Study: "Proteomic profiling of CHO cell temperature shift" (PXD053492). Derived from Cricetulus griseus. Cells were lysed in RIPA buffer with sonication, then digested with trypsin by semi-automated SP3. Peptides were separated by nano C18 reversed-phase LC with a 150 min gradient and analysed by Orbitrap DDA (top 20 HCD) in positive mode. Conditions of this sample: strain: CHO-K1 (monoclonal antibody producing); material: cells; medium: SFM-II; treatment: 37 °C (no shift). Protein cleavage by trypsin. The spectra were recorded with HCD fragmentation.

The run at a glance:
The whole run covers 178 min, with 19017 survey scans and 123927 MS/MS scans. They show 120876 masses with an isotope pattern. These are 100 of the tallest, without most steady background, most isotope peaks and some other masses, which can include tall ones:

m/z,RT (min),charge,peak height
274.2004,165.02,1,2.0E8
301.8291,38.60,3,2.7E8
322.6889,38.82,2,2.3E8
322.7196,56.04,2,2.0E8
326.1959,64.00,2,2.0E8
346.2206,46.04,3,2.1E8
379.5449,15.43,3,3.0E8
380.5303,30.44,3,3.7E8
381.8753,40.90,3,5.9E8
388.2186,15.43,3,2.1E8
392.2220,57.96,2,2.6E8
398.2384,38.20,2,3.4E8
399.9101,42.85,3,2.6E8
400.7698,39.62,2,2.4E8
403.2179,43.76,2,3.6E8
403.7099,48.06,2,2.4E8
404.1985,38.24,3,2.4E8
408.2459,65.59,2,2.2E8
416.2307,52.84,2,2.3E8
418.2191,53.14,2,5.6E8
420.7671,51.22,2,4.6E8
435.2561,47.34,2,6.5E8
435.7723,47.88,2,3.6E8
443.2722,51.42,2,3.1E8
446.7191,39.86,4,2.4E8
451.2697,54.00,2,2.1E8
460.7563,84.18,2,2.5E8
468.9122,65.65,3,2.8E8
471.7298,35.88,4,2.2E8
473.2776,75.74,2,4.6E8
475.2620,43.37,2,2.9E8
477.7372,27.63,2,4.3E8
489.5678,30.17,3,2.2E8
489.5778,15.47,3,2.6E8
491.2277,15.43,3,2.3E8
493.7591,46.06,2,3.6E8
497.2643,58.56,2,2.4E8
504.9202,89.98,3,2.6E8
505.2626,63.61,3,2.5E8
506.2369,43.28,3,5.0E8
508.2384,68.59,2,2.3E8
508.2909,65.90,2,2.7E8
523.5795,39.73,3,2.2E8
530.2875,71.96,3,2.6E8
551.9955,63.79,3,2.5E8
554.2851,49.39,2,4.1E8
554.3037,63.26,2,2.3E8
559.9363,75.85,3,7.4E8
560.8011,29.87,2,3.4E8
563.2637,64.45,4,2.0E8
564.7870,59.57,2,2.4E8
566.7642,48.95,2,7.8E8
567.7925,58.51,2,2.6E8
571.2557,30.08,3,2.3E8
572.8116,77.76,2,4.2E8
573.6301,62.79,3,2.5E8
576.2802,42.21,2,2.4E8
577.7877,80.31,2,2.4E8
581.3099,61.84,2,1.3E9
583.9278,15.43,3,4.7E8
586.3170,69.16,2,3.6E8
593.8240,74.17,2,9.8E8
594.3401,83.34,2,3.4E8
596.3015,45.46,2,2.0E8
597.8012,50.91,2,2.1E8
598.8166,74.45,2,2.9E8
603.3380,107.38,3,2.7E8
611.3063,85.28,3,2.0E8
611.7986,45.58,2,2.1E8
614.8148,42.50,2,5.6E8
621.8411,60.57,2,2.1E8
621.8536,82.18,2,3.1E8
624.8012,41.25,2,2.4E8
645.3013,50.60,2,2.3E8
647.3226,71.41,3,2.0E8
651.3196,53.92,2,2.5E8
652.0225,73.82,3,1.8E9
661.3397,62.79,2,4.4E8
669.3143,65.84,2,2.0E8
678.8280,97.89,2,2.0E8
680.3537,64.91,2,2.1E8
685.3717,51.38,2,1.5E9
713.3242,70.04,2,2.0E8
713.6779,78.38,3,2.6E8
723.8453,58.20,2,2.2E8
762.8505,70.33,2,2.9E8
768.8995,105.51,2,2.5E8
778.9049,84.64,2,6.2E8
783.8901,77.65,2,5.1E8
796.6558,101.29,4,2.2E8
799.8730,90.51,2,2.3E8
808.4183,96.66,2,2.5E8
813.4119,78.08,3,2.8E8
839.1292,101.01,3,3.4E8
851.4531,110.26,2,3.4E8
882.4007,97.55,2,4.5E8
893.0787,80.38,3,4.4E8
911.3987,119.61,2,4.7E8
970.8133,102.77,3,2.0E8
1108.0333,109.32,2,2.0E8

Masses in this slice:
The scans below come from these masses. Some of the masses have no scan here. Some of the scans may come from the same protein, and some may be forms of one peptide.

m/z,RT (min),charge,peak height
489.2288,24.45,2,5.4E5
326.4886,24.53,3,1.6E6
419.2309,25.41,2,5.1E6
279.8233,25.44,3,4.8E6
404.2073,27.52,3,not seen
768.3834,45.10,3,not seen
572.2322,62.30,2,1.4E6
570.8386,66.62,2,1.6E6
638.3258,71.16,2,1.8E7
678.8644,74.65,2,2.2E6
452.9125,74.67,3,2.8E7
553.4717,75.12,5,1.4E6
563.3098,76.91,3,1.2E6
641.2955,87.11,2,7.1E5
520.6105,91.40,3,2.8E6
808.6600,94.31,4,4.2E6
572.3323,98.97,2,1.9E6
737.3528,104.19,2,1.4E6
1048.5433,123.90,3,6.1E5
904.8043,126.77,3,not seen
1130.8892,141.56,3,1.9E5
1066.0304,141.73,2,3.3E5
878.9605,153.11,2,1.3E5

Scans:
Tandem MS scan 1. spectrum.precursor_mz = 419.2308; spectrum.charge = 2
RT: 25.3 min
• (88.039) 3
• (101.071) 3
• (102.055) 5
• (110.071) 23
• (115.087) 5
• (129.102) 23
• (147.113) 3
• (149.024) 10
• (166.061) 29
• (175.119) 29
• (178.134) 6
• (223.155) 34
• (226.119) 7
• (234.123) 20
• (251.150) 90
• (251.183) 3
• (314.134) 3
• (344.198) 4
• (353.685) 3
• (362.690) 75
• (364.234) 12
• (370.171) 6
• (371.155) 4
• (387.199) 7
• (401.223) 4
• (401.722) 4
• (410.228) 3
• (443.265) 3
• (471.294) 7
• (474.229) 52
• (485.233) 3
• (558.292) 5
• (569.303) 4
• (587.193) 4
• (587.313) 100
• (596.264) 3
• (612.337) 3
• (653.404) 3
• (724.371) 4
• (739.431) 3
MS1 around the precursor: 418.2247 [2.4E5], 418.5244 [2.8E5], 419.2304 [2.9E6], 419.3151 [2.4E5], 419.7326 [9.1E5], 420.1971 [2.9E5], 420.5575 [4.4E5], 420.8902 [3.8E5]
Best match: LHISPDR [0.99]
Peaks accounted for:
88.039	immonium D
110.071	immonium H
175.119	y1
223.155	a2
251.150	b2
353.685	y6-18^2+
362.690	y6^2+
364.234	b3
370.171	y3-17
387.199	y3
410.228	precursor-18^2+
474.229	y4
569.303	y5-18
587.313	y5
724.371	y6

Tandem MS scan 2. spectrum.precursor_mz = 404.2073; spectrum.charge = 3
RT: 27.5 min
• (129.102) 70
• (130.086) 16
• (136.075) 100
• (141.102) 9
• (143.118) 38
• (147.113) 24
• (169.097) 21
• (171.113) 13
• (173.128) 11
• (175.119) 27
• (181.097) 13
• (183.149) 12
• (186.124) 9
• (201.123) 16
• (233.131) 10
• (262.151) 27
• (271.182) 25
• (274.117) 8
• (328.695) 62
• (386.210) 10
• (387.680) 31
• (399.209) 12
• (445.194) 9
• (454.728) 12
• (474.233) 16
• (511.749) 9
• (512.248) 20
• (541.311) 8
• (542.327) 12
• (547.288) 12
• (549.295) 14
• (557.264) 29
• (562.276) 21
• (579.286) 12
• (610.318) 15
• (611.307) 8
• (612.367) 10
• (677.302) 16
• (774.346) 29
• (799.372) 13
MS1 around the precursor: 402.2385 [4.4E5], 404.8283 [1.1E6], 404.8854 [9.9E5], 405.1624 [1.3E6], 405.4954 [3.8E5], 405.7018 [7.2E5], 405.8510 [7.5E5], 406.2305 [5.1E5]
Best match: AVQLSTHPDSR [0.90]
Peaks accounted for:
143.118	a2
171.113	b2
175.119	y1
262.151	y2
474.233	y4
511.749	y9-18^2+
512.248	y9-17^2+
799.372	y7

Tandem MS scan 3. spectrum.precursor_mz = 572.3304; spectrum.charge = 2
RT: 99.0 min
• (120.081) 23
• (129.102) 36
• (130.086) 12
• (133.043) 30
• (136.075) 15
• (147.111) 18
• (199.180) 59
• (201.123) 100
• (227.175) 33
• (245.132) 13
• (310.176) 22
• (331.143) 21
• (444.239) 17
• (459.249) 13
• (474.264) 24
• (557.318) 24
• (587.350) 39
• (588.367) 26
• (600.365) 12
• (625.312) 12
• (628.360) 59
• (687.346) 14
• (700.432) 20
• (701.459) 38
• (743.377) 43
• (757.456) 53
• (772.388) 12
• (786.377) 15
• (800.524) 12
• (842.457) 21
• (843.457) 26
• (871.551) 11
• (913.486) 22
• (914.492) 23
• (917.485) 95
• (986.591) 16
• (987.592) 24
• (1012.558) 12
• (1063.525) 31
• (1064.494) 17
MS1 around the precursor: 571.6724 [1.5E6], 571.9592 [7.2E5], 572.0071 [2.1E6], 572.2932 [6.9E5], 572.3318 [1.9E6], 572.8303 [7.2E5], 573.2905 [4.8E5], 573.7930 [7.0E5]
Best match: LLC[+57.0215]GLLADRL [0.99]
Peaks accounted for:
133.043	immonium C(cam)
199.180	a2
227.175	b2
331.143	LC[+57.0215]G internal
459.249	y8^2+
474.264	y4
587.350	y5
700.432	y6
757.456	y7
917.485	y8
1012.558	b9

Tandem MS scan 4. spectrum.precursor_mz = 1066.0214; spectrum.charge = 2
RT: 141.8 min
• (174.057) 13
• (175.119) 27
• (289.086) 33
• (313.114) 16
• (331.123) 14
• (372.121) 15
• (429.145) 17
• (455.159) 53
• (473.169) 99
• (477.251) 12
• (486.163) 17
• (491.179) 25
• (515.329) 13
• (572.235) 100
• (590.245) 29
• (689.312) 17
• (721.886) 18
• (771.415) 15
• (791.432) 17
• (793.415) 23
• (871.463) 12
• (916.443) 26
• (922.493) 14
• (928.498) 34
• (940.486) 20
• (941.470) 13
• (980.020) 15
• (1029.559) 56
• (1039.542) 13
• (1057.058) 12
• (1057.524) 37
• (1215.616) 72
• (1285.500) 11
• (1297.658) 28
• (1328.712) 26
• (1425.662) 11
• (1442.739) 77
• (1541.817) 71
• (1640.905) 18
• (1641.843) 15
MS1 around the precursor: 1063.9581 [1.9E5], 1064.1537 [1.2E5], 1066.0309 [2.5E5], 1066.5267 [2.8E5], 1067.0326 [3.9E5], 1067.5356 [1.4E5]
Best match: [+42.0106]-MDTTVVNLWTHFEQLVR [0.90]
Peaks accounted for:
174.057	b1
175.119	y1
289.086	b2
372.121	b3-18
473.169	b4-18
491.179	b4
515.329	y4
572.235	b5-18
590.245	b5
689.312	b6
721.886	y11^2+
771.415	y12^2+
791.432	y6
871.463	y14^2+
916.443	b8
928.498	y7
1029.559	y8
1057.524	precursor-17^2+
1215.616	y9
1328.712	y10
1442.739	y11
1541.817	y12
1640.905	y13

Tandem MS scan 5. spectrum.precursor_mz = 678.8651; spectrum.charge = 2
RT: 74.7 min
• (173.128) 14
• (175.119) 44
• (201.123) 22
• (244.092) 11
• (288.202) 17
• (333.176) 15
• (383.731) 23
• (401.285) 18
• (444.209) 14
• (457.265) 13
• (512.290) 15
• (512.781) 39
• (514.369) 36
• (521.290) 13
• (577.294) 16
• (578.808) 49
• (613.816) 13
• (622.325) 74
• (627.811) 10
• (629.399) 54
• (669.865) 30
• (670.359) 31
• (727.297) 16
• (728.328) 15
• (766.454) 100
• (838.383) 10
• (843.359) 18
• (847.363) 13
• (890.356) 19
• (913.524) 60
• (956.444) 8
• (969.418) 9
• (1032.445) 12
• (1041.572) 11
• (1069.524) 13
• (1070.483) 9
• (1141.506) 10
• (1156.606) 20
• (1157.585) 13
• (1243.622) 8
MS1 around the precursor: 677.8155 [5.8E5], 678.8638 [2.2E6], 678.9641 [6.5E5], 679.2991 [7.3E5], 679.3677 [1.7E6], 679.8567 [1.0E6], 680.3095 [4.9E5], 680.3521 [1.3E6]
Best match: LSDQFHDILIR [0.99]
Peaks accounted for:
173.128	a2
175.119	y1
201.123	b2
244.092	DQ internal
288.202	y2
383.731	y6^2+
401.285	y3
444.209	b4
457.265	y7^2+
512.290	y8-18^2+
512.781	y8-17^2+
514.369	y4
521.290	y8^2+
578.808	y9^2+
613.816	y10-17^2+
622.325	y10^2+
629.399	y5
669.865	precursor-18^2+
670.359	precursor-17^2+
728.328	b6
766.454	y6
843.359	b7
913.524	y7
956.444	b8
1041.572	y8
1069.524	b9
1156.606	y9

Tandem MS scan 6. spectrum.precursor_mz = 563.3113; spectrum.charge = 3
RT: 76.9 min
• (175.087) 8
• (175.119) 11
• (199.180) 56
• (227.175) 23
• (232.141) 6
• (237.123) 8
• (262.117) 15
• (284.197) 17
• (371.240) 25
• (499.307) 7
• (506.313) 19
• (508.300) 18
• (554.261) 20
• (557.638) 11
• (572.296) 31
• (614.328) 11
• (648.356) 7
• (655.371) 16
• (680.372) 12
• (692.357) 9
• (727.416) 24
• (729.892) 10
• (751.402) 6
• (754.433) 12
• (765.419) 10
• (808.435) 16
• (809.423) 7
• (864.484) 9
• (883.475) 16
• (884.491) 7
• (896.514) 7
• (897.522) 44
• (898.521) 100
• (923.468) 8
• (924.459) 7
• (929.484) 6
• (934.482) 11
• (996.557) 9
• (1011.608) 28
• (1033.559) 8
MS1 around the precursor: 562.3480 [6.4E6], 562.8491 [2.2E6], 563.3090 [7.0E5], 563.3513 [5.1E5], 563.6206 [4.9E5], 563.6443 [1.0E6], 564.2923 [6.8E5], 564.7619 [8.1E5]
Best match: KTYGEILEVFHPVR [0.99]
Peaks accounted for:
175.119	y1
371.240	y3
508.300	y4
557.638	precursor-17^3+
648.356	y11^2+
655.371	y5
692.357	b6
729.892	y12^2+
754.433	y6
883.475	y7
934.482	b8
996.557	y8
1033.559	b9

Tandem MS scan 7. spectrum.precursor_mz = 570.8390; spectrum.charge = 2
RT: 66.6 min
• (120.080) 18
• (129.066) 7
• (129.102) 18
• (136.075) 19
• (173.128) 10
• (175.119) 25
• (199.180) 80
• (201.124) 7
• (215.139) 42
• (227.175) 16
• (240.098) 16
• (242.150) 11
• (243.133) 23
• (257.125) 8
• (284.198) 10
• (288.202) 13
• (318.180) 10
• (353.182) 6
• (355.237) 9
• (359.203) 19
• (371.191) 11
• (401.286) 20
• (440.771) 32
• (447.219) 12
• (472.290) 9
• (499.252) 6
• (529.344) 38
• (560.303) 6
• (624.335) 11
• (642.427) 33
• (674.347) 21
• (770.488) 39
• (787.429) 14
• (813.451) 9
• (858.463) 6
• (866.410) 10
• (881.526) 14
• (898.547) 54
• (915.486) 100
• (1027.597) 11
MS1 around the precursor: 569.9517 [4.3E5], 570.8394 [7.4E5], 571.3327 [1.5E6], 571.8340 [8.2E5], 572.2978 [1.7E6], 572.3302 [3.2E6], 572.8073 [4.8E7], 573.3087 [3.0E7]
Best match: LEQQIQLIR [0.99]
Peaks accounted for:
175.119	y1
199.180	LI-28 internal
215.139	a2
227.175	LI internal
242.150	QI internal
243.133	b2
257.125	QQ internal
288.202	y2
353.182	b3-18
371.191	b3
401.286	y3
499.252	b4
529.344	y4
642.427	y5
770.488	y6
881.526	y7-17
898.547	y7

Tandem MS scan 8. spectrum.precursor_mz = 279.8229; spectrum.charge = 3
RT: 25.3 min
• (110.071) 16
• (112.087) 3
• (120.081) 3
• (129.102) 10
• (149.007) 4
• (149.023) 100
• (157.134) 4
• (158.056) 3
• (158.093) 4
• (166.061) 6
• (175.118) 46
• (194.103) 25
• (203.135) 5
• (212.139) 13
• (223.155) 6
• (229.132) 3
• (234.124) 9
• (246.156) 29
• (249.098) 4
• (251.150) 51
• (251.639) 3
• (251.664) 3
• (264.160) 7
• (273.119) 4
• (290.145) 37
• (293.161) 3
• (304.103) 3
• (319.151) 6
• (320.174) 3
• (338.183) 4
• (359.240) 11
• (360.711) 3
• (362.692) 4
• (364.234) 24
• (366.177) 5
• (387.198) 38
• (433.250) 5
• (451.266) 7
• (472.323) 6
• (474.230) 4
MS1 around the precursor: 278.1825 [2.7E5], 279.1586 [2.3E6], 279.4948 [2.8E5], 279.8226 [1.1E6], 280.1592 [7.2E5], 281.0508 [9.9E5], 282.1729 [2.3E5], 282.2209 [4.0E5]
The same neutral mass as scan 1, in a different charge state and at about the same time. Shared peaks include that scan's b2, b3, y1, y3, y4 and y6^2+.
Best match: LHISPDR [0.99]
Peaks accounted for:
110.071	immonium H
112.087	immonium R-17
158.093	y1-17
175.118	y1
194.103	y3^2+
223.155	a2
251.150	b2
273.119	y2-17
290.145	y2
320.174	HIS-18 internal
338.183	HIS internal
362.692	y6^2+
364.234	b3
387.198	y3
451.266	b4
474.230	y4

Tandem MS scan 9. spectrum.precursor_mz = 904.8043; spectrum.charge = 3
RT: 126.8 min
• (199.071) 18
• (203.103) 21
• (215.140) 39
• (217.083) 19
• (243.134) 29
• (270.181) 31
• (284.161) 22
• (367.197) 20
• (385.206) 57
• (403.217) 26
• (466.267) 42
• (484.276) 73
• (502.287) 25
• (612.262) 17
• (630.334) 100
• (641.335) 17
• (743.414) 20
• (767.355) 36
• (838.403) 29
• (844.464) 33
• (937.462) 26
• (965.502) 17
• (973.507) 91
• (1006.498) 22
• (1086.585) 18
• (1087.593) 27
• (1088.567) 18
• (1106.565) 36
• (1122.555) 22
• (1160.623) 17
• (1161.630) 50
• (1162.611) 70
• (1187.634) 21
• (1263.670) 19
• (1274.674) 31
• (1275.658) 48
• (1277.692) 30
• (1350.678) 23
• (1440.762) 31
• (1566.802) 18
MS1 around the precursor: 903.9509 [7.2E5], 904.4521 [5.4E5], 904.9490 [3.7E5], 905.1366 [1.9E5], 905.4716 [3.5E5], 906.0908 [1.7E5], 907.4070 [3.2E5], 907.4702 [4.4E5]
Best match: TTVTVPTDGGPIEAVSTIETLPAWTR [0.90]
Peaks accounted for:
199.071	TD-18 internal
203.103	b2
215.140	TI internal
217.083	TD internal
243.134	IE internal
284.161	b3-18
385.206	b4-18
403.217	b4
484.276	b5-18
502.287	b5
630.334	y5
743.414	y6
844.464	y7
973.507	y8
1086.585	y9
1187.634	y10
1274.674	y11

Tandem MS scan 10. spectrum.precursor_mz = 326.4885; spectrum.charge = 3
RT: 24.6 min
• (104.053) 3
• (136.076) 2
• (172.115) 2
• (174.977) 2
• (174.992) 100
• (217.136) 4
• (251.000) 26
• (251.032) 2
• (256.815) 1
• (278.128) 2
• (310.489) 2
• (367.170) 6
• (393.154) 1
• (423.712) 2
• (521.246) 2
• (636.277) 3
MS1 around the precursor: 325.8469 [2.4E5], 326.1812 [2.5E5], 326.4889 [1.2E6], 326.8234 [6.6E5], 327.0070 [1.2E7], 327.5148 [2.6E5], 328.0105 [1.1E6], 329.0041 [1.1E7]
Best match: MLPDKDCR [0.90]
Peaks accounted for:
104.053	immonium M
217.136	a2
278.128	y2
367.170	y6^2+
393.154	y3
423.712	y7^2+
521.246	y4
636.277	y5

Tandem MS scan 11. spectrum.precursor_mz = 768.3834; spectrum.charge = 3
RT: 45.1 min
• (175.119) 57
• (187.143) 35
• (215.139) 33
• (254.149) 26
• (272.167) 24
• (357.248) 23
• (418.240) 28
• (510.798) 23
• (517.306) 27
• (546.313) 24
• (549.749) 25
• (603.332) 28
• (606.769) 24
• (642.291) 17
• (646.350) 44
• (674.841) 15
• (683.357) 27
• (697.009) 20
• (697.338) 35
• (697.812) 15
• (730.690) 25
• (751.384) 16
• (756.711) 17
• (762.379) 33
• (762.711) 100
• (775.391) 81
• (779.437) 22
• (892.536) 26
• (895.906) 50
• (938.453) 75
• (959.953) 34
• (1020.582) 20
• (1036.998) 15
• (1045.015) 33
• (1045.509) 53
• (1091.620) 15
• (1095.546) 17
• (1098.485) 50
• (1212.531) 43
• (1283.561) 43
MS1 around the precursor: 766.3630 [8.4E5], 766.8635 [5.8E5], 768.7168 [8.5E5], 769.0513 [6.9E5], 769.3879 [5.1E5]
Best match: LTGIKHELQANC[+57.0215]YEEVKDR [0.99]
Peaks accounted for:
175.119	y1
187.143	a2
215.139	b2
254.149	b3-18
418.240	y3
510.798	b9^2+
517.306	y4
546.313	b10^2+
549.749	y8^2+
603.332	b11^2+
606.769	y9^2+
642.291	y10^2+
646.350	y5
674.841	b12-17^2+
683.357	b12^2+
697.009	y17^3+
697.338	y17^3+ isotope
697.812	y11-17^2+
730.690	y18^3+
762.379	precursor-18^3+
762.711	precursor-17^3+
775.391	y6
779.437	b7
892.536	b8
895.906	y14^2+
938.453	y7
959.953	y15^2+
1020.582	b9
1045.015	y17^2+
1045.509	y17^2+ isotope
1091.620	b10
1095.546	y18^2+
1098.485	y8
1212.531	y9
1283.561	y10

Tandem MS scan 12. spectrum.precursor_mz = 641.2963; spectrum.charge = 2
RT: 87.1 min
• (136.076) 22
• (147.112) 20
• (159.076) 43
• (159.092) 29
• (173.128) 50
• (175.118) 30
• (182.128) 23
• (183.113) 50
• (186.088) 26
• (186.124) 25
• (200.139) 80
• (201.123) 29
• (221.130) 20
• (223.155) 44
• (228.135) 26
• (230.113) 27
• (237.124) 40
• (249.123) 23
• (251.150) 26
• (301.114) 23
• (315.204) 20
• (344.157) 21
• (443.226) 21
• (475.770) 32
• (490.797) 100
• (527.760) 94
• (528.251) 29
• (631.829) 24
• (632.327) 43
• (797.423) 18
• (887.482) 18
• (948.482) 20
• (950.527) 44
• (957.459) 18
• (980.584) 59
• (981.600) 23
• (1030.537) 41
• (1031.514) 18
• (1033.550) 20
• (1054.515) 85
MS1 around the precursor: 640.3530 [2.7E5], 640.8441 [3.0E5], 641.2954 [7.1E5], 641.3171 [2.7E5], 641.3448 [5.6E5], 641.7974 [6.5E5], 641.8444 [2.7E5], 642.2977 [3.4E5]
Best match: SAANVGWNGSTFA [0.80]; alternatively another sequence or form [0.20]
Peaks accounted for:
159.076	b2
159.092	immonium W
230.113	b3
237.124	y2
344.157	b4
443.226	b5

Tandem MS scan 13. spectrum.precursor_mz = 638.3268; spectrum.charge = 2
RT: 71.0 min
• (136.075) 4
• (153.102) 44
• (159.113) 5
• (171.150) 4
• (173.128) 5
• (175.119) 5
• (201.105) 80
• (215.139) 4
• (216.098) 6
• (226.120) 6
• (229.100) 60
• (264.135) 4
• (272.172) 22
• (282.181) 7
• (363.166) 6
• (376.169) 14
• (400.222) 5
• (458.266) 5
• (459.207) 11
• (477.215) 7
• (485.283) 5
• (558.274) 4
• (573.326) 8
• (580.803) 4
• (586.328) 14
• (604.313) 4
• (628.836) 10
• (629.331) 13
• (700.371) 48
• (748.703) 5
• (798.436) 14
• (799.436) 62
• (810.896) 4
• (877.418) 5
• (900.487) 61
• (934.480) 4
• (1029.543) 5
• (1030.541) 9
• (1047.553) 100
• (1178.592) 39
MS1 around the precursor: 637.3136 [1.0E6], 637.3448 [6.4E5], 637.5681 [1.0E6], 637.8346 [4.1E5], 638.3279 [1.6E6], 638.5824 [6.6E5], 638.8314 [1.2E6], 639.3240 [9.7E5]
Best match: PMFTVNTNVPR [0.99]
Peaks accounted for:
175.119	y1
201.105	a2
216.098	NT internal
229.100	b2
272.172	y2
376.169	b3
400.222	y7^2+
459.207	b4-18
477.215	b4
485.283	y4
558.274	b5-18
580.803	y10-18^2+
586.328	y5
629.331	precursor-18^2+
700.371	y6
799.436	y7
900.487	y8
1029.543	y9-18
1030.541	y9-17
1047.553	y9
1178.592	y10

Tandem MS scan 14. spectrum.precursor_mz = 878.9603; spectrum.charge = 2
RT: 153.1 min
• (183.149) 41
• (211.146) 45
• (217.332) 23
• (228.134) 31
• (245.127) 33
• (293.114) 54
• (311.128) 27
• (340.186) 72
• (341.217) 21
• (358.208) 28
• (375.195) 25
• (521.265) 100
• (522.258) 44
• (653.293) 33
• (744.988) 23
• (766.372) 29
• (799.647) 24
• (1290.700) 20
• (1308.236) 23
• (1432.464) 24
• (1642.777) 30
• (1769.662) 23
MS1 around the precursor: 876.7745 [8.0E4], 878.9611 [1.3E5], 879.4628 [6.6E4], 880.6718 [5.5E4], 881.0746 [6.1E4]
Best match: no reliable match

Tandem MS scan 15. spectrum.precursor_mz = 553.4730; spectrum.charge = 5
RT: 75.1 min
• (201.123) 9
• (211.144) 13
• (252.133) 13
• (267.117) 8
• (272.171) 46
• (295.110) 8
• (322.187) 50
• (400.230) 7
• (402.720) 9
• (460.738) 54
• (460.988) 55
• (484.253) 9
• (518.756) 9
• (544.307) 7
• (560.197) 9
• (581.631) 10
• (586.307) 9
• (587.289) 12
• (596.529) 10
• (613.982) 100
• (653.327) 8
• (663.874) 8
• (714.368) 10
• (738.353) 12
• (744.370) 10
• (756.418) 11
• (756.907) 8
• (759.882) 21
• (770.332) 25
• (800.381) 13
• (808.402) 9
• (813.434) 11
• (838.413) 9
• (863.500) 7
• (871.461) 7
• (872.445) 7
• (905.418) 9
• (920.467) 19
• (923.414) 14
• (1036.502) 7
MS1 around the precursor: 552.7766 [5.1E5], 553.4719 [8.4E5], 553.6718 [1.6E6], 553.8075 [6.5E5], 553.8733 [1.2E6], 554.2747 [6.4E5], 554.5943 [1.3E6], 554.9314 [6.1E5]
Best match: GPPLWEEDPGAKDVVHIDNEKDFR [0.90]
Peaks accounted for:
211.144	PL internal
252.133	b3
322.187	y2
518.756	y8^2+
560.197	WEED internal
581.631	y15^3+
587.289	y9^2+
613.982	y16^3+
738.353	y19^3+
770.332	PLWEED internal
800.381	y20^3+
808.402	y6
905.418	y7-18
920.467	y16^2+
923.414	y7
1036.502	y8

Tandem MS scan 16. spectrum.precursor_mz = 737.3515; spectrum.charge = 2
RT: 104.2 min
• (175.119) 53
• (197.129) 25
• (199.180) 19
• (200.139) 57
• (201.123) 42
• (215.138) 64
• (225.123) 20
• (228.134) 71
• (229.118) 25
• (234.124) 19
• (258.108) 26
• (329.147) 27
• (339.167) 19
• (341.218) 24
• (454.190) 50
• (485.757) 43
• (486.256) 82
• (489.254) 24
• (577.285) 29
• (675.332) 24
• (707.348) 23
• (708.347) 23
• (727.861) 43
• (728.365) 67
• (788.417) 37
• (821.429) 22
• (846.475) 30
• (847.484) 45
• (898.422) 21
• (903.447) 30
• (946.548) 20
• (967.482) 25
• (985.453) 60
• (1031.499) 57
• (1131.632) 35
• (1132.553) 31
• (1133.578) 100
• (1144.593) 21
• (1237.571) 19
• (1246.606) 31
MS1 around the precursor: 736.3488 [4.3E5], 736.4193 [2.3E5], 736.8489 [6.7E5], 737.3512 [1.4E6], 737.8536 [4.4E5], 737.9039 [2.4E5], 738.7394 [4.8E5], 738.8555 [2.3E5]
Best match: not identified

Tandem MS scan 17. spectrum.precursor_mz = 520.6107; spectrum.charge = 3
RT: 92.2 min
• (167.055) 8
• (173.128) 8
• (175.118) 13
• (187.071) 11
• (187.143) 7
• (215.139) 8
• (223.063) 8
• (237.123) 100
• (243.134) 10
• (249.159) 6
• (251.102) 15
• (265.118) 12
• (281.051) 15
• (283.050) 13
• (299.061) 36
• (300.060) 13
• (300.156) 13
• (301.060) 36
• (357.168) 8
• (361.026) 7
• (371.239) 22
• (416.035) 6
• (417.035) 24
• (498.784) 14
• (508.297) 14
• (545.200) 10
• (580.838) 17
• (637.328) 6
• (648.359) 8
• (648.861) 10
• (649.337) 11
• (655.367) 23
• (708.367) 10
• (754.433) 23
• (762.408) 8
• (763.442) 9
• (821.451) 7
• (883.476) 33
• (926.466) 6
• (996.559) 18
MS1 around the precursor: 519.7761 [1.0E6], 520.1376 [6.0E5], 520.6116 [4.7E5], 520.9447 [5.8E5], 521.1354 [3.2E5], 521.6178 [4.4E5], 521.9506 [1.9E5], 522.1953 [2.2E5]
Relative to scan 6, the neutral mass is about 128.10 Da lighter. Recurring here: that scan's y1, y3, y4, y5, y6, y7, y8 and y11^2+.
Best match: TYGEILEVFHPVR [0.99]
Peaks accounted for:
175.118	y1
187.071	GE internal
215.139	EI-28 internal
237.123	a2
243.134	EI internal
265.118	b2
300.156	GEI internal
371.239	y3
498.784	y8^2+
508.297	y4
648.359	y11^2+
648.861	y11^2+ isotope
655.367	y5
754.433	y6
883.476	y7
996.559	y8

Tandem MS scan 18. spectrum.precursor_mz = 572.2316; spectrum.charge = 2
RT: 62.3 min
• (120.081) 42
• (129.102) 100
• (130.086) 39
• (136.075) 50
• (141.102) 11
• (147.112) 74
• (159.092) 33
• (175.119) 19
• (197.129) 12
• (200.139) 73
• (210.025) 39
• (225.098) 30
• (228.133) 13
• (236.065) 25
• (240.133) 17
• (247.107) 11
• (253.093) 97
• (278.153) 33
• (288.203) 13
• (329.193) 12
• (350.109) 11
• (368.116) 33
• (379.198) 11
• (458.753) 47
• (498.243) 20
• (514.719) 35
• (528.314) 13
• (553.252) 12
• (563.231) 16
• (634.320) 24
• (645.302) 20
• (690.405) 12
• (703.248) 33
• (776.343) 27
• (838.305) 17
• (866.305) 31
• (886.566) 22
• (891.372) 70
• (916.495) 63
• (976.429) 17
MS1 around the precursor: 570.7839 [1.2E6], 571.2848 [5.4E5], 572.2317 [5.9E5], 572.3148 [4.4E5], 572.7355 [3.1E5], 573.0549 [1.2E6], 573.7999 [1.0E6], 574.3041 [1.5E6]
Best match: DHDMFGYMK [0.99]
Peaks accounted for:
120.081	immonium F
129.102	y1-18
130.086	y1-17
136.075	immonium Y
147.112	y1
225.098	a2
253.093	b2
278.153	y2
350.109	b3-18
368.116	b3
514.719	y8^2+
563.231	precursor-18^2+
645.302	y5
703.248	b6
776.343	y6
866.305	b7
891.372	y7

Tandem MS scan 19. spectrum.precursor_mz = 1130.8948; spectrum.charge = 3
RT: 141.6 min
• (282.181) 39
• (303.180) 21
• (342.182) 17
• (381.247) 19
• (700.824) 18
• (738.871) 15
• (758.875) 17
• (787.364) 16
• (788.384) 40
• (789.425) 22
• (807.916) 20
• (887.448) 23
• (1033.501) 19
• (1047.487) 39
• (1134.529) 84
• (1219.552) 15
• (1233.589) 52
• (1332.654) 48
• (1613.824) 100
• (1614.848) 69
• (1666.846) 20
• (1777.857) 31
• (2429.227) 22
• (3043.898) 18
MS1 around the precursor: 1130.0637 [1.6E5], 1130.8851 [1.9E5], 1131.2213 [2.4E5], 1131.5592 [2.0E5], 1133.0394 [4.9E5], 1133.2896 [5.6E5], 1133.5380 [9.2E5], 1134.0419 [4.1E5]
Best match: IGEGMLADFVSQTSPMIPAIVVSC[+57.0215]VNEIEQR [0.90]
Peaks accounted for:
282.181	IPA internal
303.180	y2
342.182	PMI internal
381.247	PAIV internal
787.364	b8
788.384	y6
887.448	y7
1033.501	b10
1047.487	y8
1134.529	y9
1233.589	y10
1332.654	y11
1613.824	y14
1777.857	b17

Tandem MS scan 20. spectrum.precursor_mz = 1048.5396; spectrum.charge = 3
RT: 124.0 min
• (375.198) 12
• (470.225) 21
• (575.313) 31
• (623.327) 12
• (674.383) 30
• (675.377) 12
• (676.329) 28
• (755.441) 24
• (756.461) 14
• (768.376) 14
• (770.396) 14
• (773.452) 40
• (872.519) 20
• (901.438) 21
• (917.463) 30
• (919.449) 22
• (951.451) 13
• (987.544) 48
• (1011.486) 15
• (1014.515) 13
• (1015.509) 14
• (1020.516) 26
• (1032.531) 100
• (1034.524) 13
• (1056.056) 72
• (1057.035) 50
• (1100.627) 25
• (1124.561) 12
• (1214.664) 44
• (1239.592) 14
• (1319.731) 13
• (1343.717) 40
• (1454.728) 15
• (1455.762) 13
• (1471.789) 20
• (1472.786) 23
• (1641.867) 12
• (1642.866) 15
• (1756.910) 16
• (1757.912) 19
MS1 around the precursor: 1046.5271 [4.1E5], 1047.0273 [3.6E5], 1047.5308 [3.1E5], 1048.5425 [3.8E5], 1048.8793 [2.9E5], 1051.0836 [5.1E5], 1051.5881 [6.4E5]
Best match: YNKPSETVIPGTVDGLQENLDVVVSLAER as its M+1 isotope [0.90]
Peaks accounted for:
375.198	y3
470.225	PGTVD internal
575.313	y5
674.383	y6
755.441	y7-18
773.452	y7
872.519	y8
901.438	b8-18
919.449	b8
987.544	y9
1014.515	b9-18
1015.509	b9-17
1032.531	b9
1056.056	y20^2+
1100.627	y10
1214.664	y11
1343.717	y12
1454.728	y13-17
1471.789	y13
1472.786	y13 isotope
1641.867	y15
1642.866	y15 isotope
1756.910	y16
1757.912	y16 isotope

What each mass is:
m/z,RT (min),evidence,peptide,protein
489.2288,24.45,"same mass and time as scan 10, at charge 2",MLPDKDCR,Cfl1
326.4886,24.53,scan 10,MLPDKDCR,Cfl1
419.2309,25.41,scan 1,LHISPDR,Mif
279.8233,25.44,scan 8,LHISPDR,Mif
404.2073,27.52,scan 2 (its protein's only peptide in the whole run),AVQLSTHPDSR,Macf1 (rests on one peptide)
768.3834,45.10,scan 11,LTGIKHELQANC[+57.0215]YEEVKDR,Cfl1
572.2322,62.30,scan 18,DHDMFGYMK,Ndufc2
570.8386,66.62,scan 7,LEQQIQLIR,Racgap1
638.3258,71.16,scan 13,PMFTVNTNVPR,Mif
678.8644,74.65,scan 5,LSDQFHDILIR,Pdcd6
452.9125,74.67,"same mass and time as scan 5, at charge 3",LSDQFHDILIR,Pdcd6
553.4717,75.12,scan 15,GPPLWEEDPGAKDVVHIDNEKDFR,Pdia5
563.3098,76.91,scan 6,KTYGEILEVFHPVR,Ndufc2
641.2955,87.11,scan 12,SAANVGWNGSTFA (uncertain),"Mif, if the peptide is right"
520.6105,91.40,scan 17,TYGEILEVFHPVR,Ndufc2
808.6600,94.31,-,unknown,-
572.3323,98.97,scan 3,LLC[+57.0215]GLLADRL,Mif
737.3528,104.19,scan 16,unknown,-
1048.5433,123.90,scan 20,YNKPSETVIPGTVDGLQENLDVVVSLAER as its M+1 isotope,Cdc16
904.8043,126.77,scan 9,TTVTVPTDGGPIEAVSTIETLPAWTR,Racgap1
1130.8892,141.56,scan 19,IGEGMLADFVSQTSPMIPAIVVSC[+57.0215]VNEIEQR,Racgap1
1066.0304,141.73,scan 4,[+42.0106]-MDTTVVNLWTHFEQLVR,Racgap1
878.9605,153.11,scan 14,unknown,-

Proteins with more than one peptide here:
- Scans 1, 3, 8 and 13: 3 peptides of Macrophage migration inhibitory factor (Mif, G3HY08). These scans cover residues 2-12 and 79-94 of its 115 residues. Scan 12 may belong here too.
- Scans 4, 7, 9 and 19: 4 peptides of Rac GTPase-activating protein 1 (Racgap1, G3HX62). These scans cover residues 1-17, 97-105, 220-245 and 347-377 of its 628 residues.
- Scans 6, 17 and 18: 3 peptides of NADH dehydrogenase [ubiquinone] 1 subunit C2 (Ndufc2, G3I5D2). These scans cover residues 87-95 and 107-120 of its 120 residues.
- Scans 10 and 11: 2 peptides of Cofilin 1, non-muscle (Cfl1, G3IDM2). These scans cover residues 74-81 and 128-146 of its 166 residues.